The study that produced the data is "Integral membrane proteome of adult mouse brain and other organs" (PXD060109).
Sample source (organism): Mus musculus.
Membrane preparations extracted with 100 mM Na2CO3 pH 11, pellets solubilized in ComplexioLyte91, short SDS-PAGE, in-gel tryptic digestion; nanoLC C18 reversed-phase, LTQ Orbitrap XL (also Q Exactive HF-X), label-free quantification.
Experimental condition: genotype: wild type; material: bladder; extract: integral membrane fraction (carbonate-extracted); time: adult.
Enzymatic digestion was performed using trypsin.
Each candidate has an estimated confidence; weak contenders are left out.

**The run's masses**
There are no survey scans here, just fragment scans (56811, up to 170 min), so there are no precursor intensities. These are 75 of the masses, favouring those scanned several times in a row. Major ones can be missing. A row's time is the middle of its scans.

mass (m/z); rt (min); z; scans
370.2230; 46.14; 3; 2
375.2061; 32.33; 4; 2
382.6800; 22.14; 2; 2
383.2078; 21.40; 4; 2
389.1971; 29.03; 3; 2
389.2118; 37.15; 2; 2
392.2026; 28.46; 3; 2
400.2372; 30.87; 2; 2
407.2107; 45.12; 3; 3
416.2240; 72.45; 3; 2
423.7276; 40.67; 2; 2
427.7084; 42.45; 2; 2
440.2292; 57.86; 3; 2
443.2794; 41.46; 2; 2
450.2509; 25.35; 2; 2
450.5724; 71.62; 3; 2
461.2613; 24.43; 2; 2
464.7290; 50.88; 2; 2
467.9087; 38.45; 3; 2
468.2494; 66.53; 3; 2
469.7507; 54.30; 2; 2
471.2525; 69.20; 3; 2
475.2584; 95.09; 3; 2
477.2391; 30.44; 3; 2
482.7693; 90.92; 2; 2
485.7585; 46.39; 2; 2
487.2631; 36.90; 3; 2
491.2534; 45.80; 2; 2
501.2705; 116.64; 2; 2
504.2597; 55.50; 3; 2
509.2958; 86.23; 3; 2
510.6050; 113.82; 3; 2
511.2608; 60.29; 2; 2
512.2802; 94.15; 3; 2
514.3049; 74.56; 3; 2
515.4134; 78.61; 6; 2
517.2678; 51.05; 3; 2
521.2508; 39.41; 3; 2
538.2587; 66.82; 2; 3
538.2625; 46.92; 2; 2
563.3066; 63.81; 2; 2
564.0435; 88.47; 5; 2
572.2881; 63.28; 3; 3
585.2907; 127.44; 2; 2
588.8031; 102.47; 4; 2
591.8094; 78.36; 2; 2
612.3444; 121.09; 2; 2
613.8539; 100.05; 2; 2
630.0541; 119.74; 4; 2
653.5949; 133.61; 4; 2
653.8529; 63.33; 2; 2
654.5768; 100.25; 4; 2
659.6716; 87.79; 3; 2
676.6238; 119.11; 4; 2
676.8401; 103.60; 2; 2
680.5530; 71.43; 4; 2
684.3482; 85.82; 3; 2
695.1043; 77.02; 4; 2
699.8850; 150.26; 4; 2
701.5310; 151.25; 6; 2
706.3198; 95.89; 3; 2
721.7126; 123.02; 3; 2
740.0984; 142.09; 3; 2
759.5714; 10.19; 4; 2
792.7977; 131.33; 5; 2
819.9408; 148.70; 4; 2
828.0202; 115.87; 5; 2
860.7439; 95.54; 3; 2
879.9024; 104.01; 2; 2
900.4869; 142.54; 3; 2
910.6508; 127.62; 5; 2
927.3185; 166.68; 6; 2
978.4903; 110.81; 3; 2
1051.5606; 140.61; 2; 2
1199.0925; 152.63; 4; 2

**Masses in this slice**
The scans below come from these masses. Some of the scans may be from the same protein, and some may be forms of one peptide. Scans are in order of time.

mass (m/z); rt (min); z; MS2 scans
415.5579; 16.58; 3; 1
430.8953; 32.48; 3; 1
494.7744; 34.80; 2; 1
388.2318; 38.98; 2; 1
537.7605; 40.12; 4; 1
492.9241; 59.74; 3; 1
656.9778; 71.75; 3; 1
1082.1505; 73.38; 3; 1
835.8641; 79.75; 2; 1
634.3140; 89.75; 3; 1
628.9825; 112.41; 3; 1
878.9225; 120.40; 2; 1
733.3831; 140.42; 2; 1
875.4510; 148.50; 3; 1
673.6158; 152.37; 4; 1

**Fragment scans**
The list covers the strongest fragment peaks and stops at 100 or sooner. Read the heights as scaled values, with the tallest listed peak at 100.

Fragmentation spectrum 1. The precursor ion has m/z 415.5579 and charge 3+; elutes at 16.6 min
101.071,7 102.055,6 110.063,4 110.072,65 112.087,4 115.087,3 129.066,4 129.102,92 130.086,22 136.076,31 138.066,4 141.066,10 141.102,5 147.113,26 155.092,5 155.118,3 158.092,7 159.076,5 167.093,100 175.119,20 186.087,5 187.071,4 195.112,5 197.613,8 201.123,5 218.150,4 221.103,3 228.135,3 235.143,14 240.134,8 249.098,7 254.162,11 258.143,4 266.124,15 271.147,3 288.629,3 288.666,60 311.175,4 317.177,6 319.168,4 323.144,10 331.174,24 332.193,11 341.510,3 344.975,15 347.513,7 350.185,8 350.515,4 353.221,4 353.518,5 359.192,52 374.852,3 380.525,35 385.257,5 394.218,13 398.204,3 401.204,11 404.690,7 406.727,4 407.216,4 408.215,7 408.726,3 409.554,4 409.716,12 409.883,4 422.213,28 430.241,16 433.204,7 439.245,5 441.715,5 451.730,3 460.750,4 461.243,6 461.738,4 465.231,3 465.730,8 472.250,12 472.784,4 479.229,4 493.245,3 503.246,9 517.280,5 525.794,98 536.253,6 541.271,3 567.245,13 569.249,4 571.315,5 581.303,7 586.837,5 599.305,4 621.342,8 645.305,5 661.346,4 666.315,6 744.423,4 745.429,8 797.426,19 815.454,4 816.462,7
Fragment assignments: y1 +K (147.113); y2 +A (218.150); y5^2 +EPA (258.143); y7^2 +TT (359.192); y8^2 +V (408.726); b2 +RN (271.147); y1-H2O (129.102); y1-NH3 (130.086); y2-NH3 (201.123); y6-NH3 (599.305); y7-H2O^2 (350.185); b11-NH3^2 (541.271); precursor-H2O^3 (409.554); precursor-NH3^3 (409.883); E immonium (102.055); R-NH3 immonium (112.087)
Possible sequences:
1. RNSAVTTEPAAK 90%

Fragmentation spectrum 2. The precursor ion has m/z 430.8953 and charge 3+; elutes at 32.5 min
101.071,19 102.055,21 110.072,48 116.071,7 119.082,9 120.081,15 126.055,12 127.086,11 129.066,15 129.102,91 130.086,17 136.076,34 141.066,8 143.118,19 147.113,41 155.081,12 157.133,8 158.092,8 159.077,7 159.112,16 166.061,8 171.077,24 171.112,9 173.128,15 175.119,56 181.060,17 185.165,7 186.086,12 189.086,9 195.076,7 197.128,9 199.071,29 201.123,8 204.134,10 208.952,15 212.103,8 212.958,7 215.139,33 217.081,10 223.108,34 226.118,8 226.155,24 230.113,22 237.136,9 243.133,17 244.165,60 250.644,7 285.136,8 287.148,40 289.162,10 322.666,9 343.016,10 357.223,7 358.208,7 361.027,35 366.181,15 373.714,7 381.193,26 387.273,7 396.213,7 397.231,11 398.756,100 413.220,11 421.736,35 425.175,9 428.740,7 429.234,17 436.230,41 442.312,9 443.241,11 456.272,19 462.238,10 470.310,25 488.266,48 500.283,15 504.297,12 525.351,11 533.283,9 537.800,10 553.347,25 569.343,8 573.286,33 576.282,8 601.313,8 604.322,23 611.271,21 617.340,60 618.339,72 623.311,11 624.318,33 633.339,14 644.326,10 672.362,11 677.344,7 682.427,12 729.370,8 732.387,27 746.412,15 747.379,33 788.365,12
Fragment assignments: y1 +K (147.113); y2 +P (244.165); y3 +N (358.208); y5 +M(ox)K (633.339); y6^2 +I (373.714); y8^2 +TQ (488.266); y9^2 +V (537.800); b2 +ES (217.081); y1-H2O (129.102); y1-NH3 (130.086); y2-H2O (226.155); y5-CH4SO (569.343); y6-CH4SO (682.427); y7-NH3^2 (429.234); b2-H2O (199.071); a1 (102.055); a2 (189.086); Q immonium (101.071)
Possible sequences:
1. ESVTQIM(ox)KNPK 99%

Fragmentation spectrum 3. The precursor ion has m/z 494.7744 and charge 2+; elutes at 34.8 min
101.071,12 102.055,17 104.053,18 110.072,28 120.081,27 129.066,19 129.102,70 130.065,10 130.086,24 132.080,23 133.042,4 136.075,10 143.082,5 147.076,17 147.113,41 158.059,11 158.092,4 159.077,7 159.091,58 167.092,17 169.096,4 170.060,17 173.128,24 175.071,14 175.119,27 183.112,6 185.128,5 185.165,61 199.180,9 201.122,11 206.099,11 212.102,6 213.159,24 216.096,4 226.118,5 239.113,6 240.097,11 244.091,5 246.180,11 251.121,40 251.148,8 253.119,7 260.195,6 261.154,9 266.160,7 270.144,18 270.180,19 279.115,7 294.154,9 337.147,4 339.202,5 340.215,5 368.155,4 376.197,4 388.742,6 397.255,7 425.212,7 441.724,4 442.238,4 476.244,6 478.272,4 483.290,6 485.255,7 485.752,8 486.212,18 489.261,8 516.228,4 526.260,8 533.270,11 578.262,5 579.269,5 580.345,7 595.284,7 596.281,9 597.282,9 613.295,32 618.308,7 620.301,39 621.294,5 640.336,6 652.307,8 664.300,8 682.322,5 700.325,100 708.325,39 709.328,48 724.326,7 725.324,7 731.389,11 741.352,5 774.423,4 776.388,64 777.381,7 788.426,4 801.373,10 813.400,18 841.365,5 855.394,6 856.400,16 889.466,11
Fragment assignments: y1 +K (147.113); y2 +N (261.154); y4 +SQ (476.244); y5 +G (533.270); y6 +S (620.301); y8 +GV (776.388); y9 +L (889.466); b2 +VL (213.159); b3 +G (270.180); y1-H2O (129.102); y1-NH3 (130.086); a2 (185.165); Q immonium (101.071)
Possible sequences:
1. VLGVSGSQNK 99%
Likely also present: SSISSTSYR, charge 2, m/z 494.24; its peaks: b2 (175.071); y1 (175.119); y3 (425.212); y4 (526.260); y5 (613.295); y6 (700.325)

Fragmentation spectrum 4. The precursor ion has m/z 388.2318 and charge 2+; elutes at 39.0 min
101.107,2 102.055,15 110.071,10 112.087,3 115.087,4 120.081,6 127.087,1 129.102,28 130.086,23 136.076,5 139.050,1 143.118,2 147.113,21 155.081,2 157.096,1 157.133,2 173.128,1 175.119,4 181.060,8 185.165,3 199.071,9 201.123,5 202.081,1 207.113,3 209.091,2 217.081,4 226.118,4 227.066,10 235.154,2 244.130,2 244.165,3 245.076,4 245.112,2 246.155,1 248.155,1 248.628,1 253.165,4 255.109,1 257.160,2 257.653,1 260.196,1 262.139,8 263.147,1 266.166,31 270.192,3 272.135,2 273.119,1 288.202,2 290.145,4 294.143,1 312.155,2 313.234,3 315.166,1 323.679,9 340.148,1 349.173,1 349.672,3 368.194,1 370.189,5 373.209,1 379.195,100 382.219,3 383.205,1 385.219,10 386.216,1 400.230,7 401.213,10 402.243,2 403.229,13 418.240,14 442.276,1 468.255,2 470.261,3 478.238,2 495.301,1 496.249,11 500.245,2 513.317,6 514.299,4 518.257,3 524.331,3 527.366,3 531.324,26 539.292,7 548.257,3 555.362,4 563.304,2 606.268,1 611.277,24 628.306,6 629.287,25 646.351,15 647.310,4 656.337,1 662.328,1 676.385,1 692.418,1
Fragment assignments: y1 +K (147.113); y2 +D (262.139); y3 +S (349.173); y5 +LT (563.304); y6 +L (676.385); y1-H2O (129.102); y1-NH3 (130.086); y2-H2O (244.130); y2-NH3 (245.112); a2 (185.165); K immonium (101.107)
Possible sequences:
1. VLLTSDK 90%

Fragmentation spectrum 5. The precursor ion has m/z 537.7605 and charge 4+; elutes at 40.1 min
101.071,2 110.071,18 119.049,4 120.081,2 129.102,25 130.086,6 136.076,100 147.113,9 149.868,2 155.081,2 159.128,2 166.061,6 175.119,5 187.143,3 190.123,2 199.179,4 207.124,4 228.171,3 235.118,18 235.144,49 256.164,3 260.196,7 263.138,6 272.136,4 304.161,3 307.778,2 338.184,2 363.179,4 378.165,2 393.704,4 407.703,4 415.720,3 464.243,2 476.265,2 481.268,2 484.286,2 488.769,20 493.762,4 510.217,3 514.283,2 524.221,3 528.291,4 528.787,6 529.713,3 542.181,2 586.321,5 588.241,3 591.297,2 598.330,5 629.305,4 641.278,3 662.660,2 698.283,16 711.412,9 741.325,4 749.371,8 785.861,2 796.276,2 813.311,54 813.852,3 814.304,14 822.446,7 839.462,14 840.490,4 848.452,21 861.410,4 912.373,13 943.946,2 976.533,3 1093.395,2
Fragment assignments: y1 +K (147.113); y2 +L (260.196); y4 +SH (484.286); y5 +N (598.330); y6 +L (711.412); y8 +HQ (976.533); y8^2 (488.769); y16^3 (629.305); b2 +YV (263.138); b3 +D (378.165); y1-H2O (129.102); y1-NH3 (130.086); y7-NH3 (822.446); y9-H2O^2 (528.291); y9-NH3^2 (528.787); b9-NH3^2 (529.713); a2 (235.144); internal PH-CO (207.124); internal PH (235.118); internal DR (272.136); internal SHL (338.184); internal PHQ (363.179); internal HDRD (524.221); Q immonium (101.071); H immonium (110.071); Y immonium (136.076)
Possible sequences:
1. YVDSSHDRDPHQLNSHLK 99%

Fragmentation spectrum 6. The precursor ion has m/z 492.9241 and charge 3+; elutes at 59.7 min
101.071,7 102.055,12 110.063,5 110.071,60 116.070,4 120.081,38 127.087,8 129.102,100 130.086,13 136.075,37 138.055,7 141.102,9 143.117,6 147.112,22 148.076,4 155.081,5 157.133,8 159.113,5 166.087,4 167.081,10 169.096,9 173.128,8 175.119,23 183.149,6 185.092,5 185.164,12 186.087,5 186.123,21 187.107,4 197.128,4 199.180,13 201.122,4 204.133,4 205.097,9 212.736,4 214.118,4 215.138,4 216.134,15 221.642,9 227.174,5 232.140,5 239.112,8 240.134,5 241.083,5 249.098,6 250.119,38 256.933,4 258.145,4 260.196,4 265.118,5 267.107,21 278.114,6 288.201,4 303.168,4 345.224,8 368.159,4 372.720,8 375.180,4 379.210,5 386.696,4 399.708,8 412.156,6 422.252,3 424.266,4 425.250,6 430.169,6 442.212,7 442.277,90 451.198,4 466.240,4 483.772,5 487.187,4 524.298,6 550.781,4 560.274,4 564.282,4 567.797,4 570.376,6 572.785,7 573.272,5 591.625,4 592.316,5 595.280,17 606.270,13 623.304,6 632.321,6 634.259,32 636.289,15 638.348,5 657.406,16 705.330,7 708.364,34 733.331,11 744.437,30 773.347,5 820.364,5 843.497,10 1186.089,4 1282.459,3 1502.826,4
Fragment assignments: y1 +R (175.119); y2 +G (232.140); y3 +L (345.224); y4 +P (442.277); y4^2 (221.642); y5 +K (570.376); y6 +S (657.406); y7 +S (744.437); y7^2 (372.720); y8 +V (843.497); y8^2 (422.252); y10^2 +GF (524.298); b2 +HE (267.107); b3 +Y (430.169); b4 +G (487.187); b5 +F (634.259); b6 +V (733.331); b7 +S (820.364); y4-H2O (424.266); y4-NH3 (425.250); b2-H2O (249.098); b3-H2O (412.156); a2 (239.112); a5 (606.270); a6 (705.330); internal VS-CO (159.113); internal VS-H2O (169.096); internal VS (187.107); internal GF (205.097); internal SK (216.134); internal SSK (303.168); internal YGF (368.159); E immonium (102.055); H immonium (110.071); F immonium (120.081); Y immonium (136.075)
Possible sequences:
1. HEYGFVSSKPLGR 99%

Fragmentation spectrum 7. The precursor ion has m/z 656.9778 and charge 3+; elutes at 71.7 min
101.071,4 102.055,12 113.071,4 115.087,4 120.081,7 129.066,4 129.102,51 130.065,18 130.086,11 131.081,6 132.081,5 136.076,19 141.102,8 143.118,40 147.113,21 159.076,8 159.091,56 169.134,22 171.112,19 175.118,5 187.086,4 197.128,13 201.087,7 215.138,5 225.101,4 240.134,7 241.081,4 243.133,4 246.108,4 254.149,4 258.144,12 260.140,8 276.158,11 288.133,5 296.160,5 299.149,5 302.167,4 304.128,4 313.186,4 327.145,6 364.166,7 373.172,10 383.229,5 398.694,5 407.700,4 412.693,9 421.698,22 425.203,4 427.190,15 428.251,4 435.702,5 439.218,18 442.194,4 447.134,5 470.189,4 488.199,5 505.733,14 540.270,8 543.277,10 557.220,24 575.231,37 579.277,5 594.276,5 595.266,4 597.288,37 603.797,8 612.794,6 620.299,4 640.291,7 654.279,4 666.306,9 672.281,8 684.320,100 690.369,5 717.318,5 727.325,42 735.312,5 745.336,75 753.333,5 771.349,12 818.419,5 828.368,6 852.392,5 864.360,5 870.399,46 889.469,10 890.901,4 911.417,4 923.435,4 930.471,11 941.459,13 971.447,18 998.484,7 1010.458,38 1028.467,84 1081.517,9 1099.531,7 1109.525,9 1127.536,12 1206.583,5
Fragment assignments: y1 +K (147.113); y2 +E (276.158); y3 +Y (439.218); y4 +T (540.270); y5 +G (597.288); y5^2 (299.149); y6 +S (684.320); y7 +W (870.399); y7^2 (435.702); y8 +T (971.447); y9 +G (1028.467); y10 +V (1127.536); y11^2 +P (612.794); y14^2 +DDS (771.349); b2 +AV (171.112); b4 +KE (428.251); b5 +D (543.277); b7 +DS (745.336); b7^2 (373.172); b8^2 +P (421.698); b9 +V (941.459); b10 +G (998.484); b11 +T (1099.531); y1-H2O (129.102); y1-NH3 (130.086); y2-H2O (258.144); y5-H2O (579.277); y6-H2O (666.306); y7-H2O (852.392); y7-NH3^2 (427.190); y9-H2O (1010.458); y9-H2O^2 (505.733); y10-H2O (1109.525); y11-H2O (1206.583); y11-H2O^2 (603.797); y16-H2O^2 (890.901); b3-H2O^2 (141.102); b6-H2O (640.291); b7-H2O (727.325); b7-H2O^2 (364.166); b8-H2O^2 (412.693); b9-H2O (923.435); b11-H2O (1081.517); a2 (143.118); internal GT-CO (131.081); internal GT (159.076); internal PV-CO (169.134); internal PV (197.128); internal SGT (246.108); internal PVG (254.149); internal TW-CO (260.140); internal TW (288.133); internal EDDS (447.134); internal KEDD (488.199); E immonium (102.055); Y immonium (136.076); W immonium (159.091)
Possible sequences:
1. AVKEDDSPVGTWSGTYEK 99%

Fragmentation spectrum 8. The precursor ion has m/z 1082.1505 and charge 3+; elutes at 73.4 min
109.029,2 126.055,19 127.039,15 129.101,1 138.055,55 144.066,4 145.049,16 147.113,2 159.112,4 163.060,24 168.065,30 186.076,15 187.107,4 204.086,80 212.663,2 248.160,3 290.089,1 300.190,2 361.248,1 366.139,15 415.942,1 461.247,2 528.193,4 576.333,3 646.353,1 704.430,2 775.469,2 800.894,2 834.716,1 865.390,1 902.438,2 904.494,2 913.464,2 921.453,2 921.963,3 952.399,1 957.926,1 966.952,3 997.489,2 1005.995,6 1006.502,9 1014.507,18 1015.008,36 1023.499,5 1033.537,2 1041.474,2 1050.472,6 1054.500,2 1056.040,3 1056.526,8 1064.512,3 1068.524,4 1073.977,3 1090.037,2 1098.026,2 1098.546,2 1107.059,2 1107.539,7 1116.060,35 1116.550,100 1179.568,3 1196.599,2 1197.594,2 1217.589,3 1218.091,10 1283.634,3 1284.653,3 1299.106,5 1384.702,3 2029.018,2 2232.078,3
Fragment assignments: y1 +K (147.113); y2 +T (248.160); y3 +L (361.248); y5 +NT (576.333); y6 +K (704.430); y7 +A (775.469); y8 +E (904.494); y9 +E (1033.537); y10 +Y (1196.599); y11 +S (1283.634); y12 +T (1384.702); y16^2 (921.453); b2 +SV (187.107); b3 +L (300.190); y1-H2O (129.101); y10-NH3 (1179.568); a2 (159.112); oxonium HexNAc fragment (138.055); oxonium HexNAc fragment (144.066); oxonium HexNAc-2H2O (168.065); oxonium HexNAc-H2O (186.076); oxonium HexNAc (204.086); oxonium HexHexNAc (366.139); oxonium Hex2HexNAc (528.193); Y0^2 (1014.507); Y1^2 (1116.060); Y2^2 (1217.589); Y0^2 isotope (1015.008); y10 isotope (1197.594)
Possible sequences:
1. SVLEN(HexNAc2Hex5)TTSYEEAKNTLTK 90%

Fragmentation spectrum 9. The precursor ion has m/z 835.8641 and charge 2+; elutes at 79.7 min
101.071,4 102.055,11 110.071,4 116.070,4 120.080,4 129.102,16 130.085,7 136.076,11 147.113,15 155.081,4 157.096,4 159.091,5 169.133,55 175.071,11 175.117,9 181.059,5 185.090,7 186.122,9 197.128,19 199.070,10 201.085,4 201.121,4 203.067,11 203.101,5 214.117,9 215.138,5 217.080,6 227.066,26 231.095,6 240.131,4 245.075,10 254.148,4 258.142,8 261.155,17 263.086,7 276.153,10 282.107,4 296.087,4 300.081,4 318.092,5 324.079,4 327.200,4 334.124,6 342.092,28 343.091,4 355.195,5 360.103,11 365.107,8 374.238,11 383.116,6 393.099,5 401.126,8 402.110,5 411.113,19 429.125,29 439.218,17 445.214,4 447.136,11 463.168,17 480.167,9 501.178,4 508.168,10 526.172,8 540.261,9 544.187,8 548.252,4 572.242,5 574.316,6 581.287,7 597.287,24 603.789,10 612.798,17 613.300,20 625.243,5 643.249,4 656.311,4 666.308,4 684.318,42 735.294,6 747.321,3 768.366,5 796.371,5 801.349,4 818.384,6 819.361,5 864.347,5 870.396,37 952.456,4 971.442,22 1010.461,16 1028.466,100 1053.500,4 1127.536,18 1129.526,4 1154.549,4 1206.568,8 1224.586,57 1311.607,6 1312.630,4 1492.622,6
Against scan 7, the neutral mass is about 298.20 Da lighter. The peaks in common include that scan's y4, y5, y6, y7, y8, y9, y10 and y11^2. Moved by the same mass: scan 7's b5 to 245.075 (b2 here), b7 to 447.136 (b4 here), b9 to 643.249 (b6 here).
Fragment assignments: y1 +K (147.113); y2 +E (276.153); y3 +Y (439.218); y4 +T (540.261); y5 +G (597.287); y6 +S (684.318); y7 +W (870.396); y8 +T (971.442); y9 +G (1028.466); y10 +V (1127.536); y11 +P (1224.586); y11^2 (612.798); y12 +S (1311.607); y12^2 (656.311); b2 +ED (245.075); b3 +D (360.103); b4 +S (447.136); b5 +P (544.187); b6 +V (643.249); y1-H2O (129.102); y1-NH3 (130.085); y2-H2O (258.142); y6-H2O (666.308); y9-H2O (1010.461); y11-H2O (1206.568); y11-H2O^2 (603.789); b2-H2O (227.066); b3-H2O (342.092); b4-H2O (429.125); b5-H2O (526.172); b6-H2O (625.243); a1 (102.055); a2 (217.080); internal VG (157.096); internal PV-CO (169.133); internal DS-CO (175.071); internal SP (185.090); internal PV (197.128); internal DS (203.067); internal PVG (254.148); internal DDS-H2O (300.081); internal DDS (318.092); internal PVGT (355.195); Y immonium (136.076); W immonium (159.091); y11^2 isotope (613.300)
Possible sequences:
1. EDDSPVGTWSGTYEK 99%

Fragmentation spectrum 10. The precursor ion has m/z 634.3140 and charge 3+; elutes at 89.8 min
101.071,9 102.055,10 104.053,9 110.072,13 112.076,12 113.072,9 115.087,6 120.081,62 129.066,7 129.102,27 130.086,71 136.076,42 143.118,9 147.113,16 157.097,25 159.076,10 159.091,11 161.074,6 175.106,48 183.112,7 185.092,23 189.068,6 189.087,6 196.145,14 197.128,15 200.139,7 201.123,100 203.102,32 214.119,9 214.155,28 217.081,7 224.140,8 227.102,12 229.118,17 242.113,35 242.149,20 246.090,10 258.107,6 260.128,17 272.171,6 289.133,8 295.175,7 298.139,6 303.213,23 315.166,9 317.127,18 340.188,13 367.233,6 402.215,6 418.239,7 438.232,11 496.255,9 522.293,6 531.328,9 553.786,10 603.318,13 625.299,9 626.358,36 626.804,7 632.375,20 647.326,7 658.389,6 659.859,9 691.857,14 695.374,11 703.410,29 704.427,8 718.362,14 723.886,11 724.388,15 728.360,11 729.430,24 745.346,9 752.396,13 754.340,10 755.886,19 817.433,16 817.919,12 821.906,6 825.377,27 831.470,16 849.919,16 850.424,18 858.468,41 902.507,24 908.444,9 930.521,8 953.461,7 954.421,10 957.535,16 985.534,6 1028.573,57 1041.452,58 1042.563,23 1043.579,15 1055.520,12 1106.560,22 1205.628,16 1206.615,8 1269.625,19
Fragment assignments: y1 +K (147.113); y2 +R (303.213); y3 +D (418.239); y4 +I (531.328); y5 +T (632.375); y6 +A (703.410); y7 +Q (831.470); y8 +A (902.507); y10 +GM(ox) (1106.560); y10^2 (553.786); y11 +Y (1269.625); y12^2 +I (691.857); y14^2 +GA (755.886); y16^2 +GM (849.919); b2 +TT (203.102); b3 +G (260.128); y1-H2O (129.102); y1-NH3 (130.086); y10-CH4SO (1042.563); y11-CH4SO (1205.628); y11-NH3^2 (626.804); y12-CH4SO^2 (659.859); y13-H2O^2 (718.362); y14-CH4SO^2 (723.886); y16-CH4SO^2 (817.919); b2-H2O (185.092); b3-H2O (242.113); a2 (175.106); internal GAI (242.149); internal GMG (246.090); internal GMGA (317.127); Q immonium (101.071); M immonium (104.053); Y immonium (136.076); y14-CH4SO^2 isotope (724.388); y16^2 isotope (850.424)
Possible sequences:
1. TTGMGAIYGM(ox)AQATIDRK 99%

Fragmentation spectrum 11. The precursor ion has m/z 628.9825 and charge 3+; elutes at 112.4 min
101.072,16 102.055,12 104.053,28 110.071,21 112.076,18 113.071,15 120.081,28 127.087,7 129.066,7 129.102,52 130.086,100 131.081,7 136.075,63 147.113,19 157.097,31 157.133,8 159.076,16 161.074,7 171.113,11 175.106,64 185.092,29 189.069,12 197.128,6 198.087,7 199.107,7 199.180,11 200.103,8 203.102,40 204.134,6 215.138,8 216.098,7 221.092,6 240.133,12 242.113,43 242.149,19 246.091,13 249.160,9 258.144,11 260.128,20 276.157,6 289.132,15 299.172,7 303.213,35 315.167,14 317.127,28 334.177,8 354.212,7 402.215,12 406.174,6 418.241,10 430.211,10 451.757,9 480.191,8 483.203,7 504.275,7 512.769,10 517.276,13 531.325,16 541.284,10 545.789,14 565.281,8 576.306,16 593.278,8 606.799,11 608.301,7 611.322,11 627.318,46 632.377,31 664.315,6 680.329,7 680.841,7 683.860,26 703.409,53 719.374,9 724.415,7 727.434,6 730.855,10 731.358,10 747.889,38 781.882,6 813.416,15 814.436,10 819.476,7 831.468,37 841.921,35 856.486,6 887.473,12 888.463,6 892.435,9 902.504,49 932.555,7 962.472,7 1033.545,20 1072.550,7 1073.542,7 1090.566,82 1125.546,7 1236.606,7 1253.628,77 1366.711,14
Compared with scan 10, the neutral mass is about 15.99 Da lighter. Recurring here: that scan's y1, y2, y3, y4, y5, y6, y7 and y8. Shifted by that mass, divided by the ion's charge: that scan's y10 to 1090.566, y10^2 to 545.789, y11 to 1253.628, y12^2 to 683.860, y14^2 to 747.889.
Fragment assignments: y1 +K (147.113); y2 +R (303.213); y3 +D (418.241); y4 +I (531.325); y5 +T (632.377); y6 +A (703.409); y7 +Q (831.468); y8 +A (902.504); y8^2 (451.757); y9 +M (1033.545); y9^2 (517.276); y10 +G (1090.566); y10^2 (545.789); y11 +Y (1253.628); y11^2 (627.318); y12 +I (1366.711); y12^2 (683.860); y13^2 +A (719.374); y14^2 +G (747.889); y15^2 +M (813.416); y16^2 +G (841.921); y17^2 +T (892.435); b2 +TT (203.102); y1-H2O (129.102); y1-NH3 (130.086); y7-NH3 (814.436); y10-H2O (1072.550); y10-NH3 (1073.542); y11-NH3 (1236.606); b2-H2O (185.092); b3-H2O (242.113); a2 (175.106); internal GA (129.066); internal TG-CO (131.081); internal TG (159.076); internal GM-CO (161.074); internal GM (189.069); internal TI-H2O (197.128); internal AQ (200.103); internal TI (215.138); internal YG (221.092); internal GAI (242.149); internal GMG (246.091); internal GMGA (317.127); internal IYG (334.177); Q immonium (101.072); M immonium (104.053); Y immonium (136.075)
Possible sequences:
1. TTGMGAIYGMAQATIDRK 99%

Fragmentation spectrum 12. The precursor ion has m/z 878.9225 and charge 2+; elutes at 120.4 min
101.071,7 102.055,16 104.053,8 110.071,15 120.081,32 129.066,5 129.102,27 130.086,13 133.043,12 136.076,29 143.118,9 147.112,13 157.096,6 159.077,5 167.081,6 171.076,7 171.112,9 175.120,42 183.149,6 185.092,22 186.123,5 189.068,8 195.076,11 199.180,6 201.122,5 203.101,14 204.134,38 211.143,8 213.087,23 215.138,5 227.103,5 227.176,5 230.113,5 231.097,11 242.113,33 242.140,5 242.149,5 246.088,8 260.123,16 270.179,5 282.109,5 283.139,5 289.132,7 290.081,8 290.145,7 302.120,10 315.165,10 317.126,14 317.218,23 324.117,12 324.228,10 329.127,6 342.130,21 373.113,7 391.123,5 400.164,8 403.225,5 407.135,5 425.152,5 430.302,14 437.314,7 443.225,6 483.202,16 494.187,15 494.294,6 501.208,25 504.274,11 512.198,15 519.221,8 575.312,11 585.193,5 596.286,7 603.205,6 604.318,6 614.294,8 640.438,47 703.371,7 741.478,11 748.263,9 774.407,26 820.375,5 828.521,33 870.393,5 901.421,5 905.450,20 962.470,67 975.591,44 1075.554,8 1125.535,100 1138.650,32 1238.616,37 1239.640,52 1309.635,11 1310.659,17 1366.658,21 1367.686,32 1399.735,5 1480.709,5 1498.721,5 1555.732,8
Relative to scan 11, this peptide measures about 128.10 Da lighter. Recurring here: that scan's b2. Moved by the same mass: scan 11's y2 to 175.120 (y1 here), y3 to 290.145 (y2 here), y4 to 403.225 (y3 here), y5 to 504.274 (y4 here), y6 to 575.312 (y5 here).
Fragment assignments: y1 +R (175.120); y2 +D (290.145); y3 +I (403.225); y4 +T (504.274); y5 +A (575.312); y6 +Q (703.371); y7 +A (774.407); y8 +M (905.450); y9 +G (962.470); y10 +Y (1125.535); y11 +I (1238.616); y12 +A (1309.635); y13 +G (1366.658); b2 +TT (203.101); b3 +G (260.123); b6 +MGA (519.221); b2-H2O (185.092); b3-H2O (242.113); b6-H2O (501.208); b7-H2O (614.294); internal GAI (242.149); internal GMG (246.088); internal GMGA (317.126); Q immonium (101.071); M immonium (104.053); Y immonium (136.076)
Possible sequences:
1. TTGMGAIYGMAQATIDR 99%

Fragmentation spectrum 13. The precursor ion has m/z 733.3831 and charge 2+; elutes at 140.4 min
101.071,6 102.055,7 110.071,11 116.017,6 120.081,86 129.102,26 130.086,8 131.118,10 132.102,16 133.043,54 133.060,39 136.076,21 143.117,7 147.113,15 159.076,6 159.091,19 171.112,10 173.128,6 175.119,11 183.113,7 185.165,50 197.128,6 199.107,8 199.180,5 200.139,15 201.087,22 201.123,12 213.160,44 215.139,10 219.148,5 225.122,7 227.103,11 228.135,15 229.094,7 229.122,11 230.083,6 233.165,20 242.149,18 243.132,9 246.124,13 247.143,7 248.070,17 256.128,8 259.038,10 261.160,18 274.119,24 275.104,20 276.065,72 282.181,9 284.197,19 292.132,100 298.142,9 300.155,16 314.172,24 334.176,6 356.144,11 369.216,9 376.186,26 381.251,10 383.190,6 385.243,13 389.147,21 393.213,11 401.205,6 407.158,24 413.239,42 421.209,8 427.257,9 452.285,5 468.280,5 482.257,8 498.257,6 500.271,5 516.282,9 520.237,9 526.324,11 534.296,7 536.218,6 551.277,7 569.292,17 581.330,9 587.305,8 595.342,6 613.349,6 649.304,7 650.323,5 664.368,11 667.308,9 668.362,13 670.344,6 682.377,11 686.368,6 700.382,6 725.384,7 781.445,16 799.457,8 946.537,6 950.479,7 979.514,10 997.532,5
Fragment assignments: y1 +L (132.102); y2 +C(cam) (292.132); y3 +D (407.158); y4 +L (520.237); y5 +F (667.308); b2 +LV (213.160); b3 +A (284.197); b4 +E (413.239); b5 +I (526.324); b6 +S (613.349); b7 +S (700.382); b8 +V (799.457); b9 +F (946.537); y3-H2O (389.147); y5-H2O (649.304); b6-H2O (595.342); b7-H2O (682.377); b8-H2O (781.445); a2 (185.165); a4 (385.243); internal VAE (300.155); internal AEI (314.172); internal SVF (334.176); internal FLD (376.186); internal AEIS (401.205); internal SSVF (421.209); internal FLDC(cam) (536.218); E immonium (102.055); F immonium (120.081); C(cam) immonium (133.043)
Possible sequences:
1. LVAEISSVFLDC(cam)L 99%

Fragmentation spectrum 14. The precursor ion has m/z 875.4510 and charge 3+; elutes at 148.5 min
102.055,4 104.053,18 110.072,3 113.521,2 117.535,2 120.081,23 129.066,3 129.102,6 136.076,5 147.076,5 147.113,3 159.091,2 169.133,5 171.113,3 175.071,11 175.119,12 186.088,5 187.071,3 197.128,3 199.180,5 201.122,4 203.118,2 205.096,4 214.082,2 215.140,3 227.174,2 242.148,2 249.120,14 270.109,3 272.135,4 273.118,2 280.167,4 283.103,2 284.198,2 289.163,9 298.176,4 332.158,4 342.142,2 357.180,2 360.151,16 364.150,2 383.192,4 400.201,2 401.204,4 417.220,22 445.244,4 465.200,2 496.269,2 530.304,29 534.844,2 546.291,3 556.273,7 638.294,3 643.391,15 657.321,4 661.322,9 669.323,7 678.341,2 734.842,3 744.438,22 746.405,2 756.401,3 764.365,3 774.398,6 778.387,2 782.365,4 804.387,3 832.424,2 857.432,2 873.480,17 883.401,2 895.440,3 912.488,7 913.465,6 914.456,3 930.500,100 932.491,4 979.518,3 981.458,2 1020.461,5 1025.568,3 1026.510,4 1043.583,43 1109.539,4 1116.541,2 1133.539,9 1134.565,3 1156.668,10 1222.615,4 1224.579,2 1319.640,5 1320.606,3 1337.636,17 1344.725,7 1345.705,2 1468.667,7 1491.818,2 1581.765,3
Fragment assignments: y1 +R (175.119); y2 +N (289.163); y3 +Q (417.220); y4 +I (530.304); y5 +L (643.391); y6 +T (744.438); y7 +E (873.480); y8 +G (930.500); y9 +I (1043.583); y10 +L (1156.668); y12 +GM (1344.725); y13^2 +F (746.405); b2 +SS (175.071); b4 +GQ (360.151); b6 +PV (556.273); b7 +T (657.321); b8 +F (804.387); b10 +TD (1020.461); b11 +I (1133.539); b13 +FG (1337.636); b14 +M (1468.667); b15 +L (1581.765); y2-NH3 (272.135); y8-H2O (912.488); y8-NH3 (913.465); y9-H2O (1025.568); b3-H2O (214.082); b4-H2O (342.142); b13-NH3 (1320.606); a2 (147.076); a4 (332.158); internal PV-CO (169.133); internal IG (171.113); internal GQ (186.088); internal GE (187.071); internal PV (197.128); internal LI-CO (199.180); internal VT (201.122); internal FG (205.096); internal TL (215.140); internal LI (227.174); internal IQ (242.148); internal SGQ (273.118); internal PVT-H2O (280.167); internal LIG (284.198); internal PVT (298.176); internal FTD (364.150); internal IGET (401.204); internal PVTF (445.244); internal TFTD (465.200); internal PVTFT (546.291); internal PVTFTD (661.322); E immonium (102.055); M immonium (104.053); F immonium (120.081)
Possible sequences:
1. SSGQPVTFTDIFGMLIGETLIQNR 99%

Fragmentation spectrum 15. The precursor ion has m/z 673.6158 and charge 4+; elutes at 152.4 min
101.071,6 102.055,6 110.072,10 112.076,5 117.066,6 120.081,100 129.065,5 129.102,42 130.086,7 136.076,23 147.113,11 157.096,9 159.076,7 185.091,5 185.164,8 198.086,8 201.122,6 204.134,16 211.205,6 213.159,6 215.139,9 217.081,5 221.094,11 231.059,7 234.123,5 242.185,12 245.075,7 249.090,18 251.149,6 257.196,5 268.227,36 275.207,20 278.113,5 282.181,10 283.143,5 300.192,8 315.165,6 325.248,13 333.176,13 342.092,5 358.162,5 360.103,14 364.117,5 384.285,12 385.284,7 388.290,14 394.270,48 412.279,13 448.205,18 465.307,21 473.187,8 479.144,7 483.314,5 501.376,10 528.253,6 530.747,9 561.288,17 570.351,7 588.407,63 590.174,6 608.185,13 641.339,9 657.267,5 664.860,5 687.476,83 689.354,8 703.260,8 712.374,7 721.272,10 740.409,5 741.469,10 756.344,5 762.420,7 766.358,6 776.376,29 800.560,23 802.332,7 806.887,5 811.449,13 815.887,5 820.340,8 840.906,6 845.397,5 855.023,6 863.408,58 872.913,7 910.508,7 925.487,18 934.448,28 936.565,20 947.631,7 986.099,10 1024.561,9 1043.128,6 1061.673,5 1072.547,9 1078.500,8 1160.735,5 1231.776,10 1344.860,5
Fragment assignments: y1 +K (147.113); y2 +K (275.207); y3 +L (388.290); y4 +L (501.376); y5 +S (588.407); y6 +V (687.476); y7 +L (800.560); y8 +F (947.631); y9 +N (1061.673); y10 +V (1160.735); y11 +A (1231.776); y12 +L (1344.860); y13^2 +H (741.469); y15^2 +NI (855.023); y15^3 (570.351); y16^2 +Y (936.565); y17^2 +V (986.099); b2 +M(ox)T (249.090); b3 +D (364.117); b4 +D (479.144); b5 +E (608.185); b6 +L (721.272); b7 +V (820.340); b13^2 (766.358); b14^2 +V (815.887); b15^2 +N (872.913); y1-H2O (129.102); y1-NH3 (130.086); y2-H2O (257.196); y8-H2O^2 (465.307); b2-CH4SO (185.091); b5-H2O (590.174); b6-CH4SO (657.267); b6-H2O (703.260); b7-CH4SO (756.344); b7-H2O (802.332); b14-H2O^2 (806.887); a2 (221.094); internal LV-CO (185.164); internal SL (201.122); internal LV (213.159); internal TD (217.081); internal DD (231.059); internal LK (242.185); internal DE (245.075); internal IH (251.149); internal YN (278.113); internal LVS-H2O (282.181); internal LVS (300.192); internal DDE-H2O (342.092); internal DEL (358.162); internal DDE (360.103); internal DDEL (473.187); internal YNIH (528.253); E immonium (102.055); H immonium (110.072); F immonium (120.081); Y immonium (136.076)
Possible sequences:
1. M(ox)TDDELVYNIHLAVNFLVSLLKK 99%

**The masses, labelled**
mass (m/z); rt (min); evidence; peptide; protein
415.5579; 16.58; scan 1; RNSAVTTEPAAK; Map4
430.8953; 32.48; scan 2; ESVTQIM(ox)KNPK; Sgpl1
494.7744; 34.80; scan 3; VLGVSGSQNK; Pla2g4a
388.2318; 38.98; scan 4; VLLTSDK; Map4
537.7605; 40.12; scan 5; YVDSSHDRDPHQLNSHLK; Cav2
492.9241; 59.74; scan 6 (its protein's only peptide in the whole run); HEYGFVSSKPLGR; Dnase1l2 (rests on one peptide)
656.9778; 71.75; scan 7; AVKEDDSPVGTWSGTYEK; Plet1
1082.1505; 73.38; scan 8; SVLEN(HexNAc2Hex5)TTSYEEAKNTLTK; Asah1
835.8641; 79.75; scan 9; EDDSPVGTWSGTYEK; Plet1
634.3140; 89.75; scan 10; TTGMGAIYGM(ox)AQATIDRK; Sgpl1
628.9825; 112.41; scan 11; TTGMGAIYGMAQATIDRK; Sgpl1
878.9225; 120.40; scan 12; TTGMGAIYGMAQATIDR; Sgpl1
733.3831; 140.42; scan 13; LVAEISSVFLDC(cam)L; Sgpl1
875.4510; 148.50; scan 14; SSGQPVTFTDIFGMLIGETLIQNR; Pla2g4a
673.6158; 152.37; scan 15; M(ox)TDDELVYNIHLAVNFLVSLLKK; Rpl10a

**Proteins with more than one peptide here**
- Scans 1 and 4: 2 peptides of Microtubule-associated protein (Map4, A0A0G2JFH2). These scans cover residues 417-423 and 636-647 of its 1441 residues.
- Scans 2, 10, 11, 12 and 13: 4 peptides of Sphingosine-1-phosphate lyase 1 (Sgpl1, Q8R0X7). These scans cover residues 506-516 and 519-549 of its 568 residues.
- Scans 3 and 14: 2 peptides of Cytosolic phospholipase A2 (Pla2g4a, P47713). These scans cover residues 284-307 and 404-413 of its 748 residues.
- Scans 7 and 9: 2 peptides of Placenta-expressed transcript 1 protein (Plet1, Q8VEN2). These scans cover residues 77-94 of its 237 residues.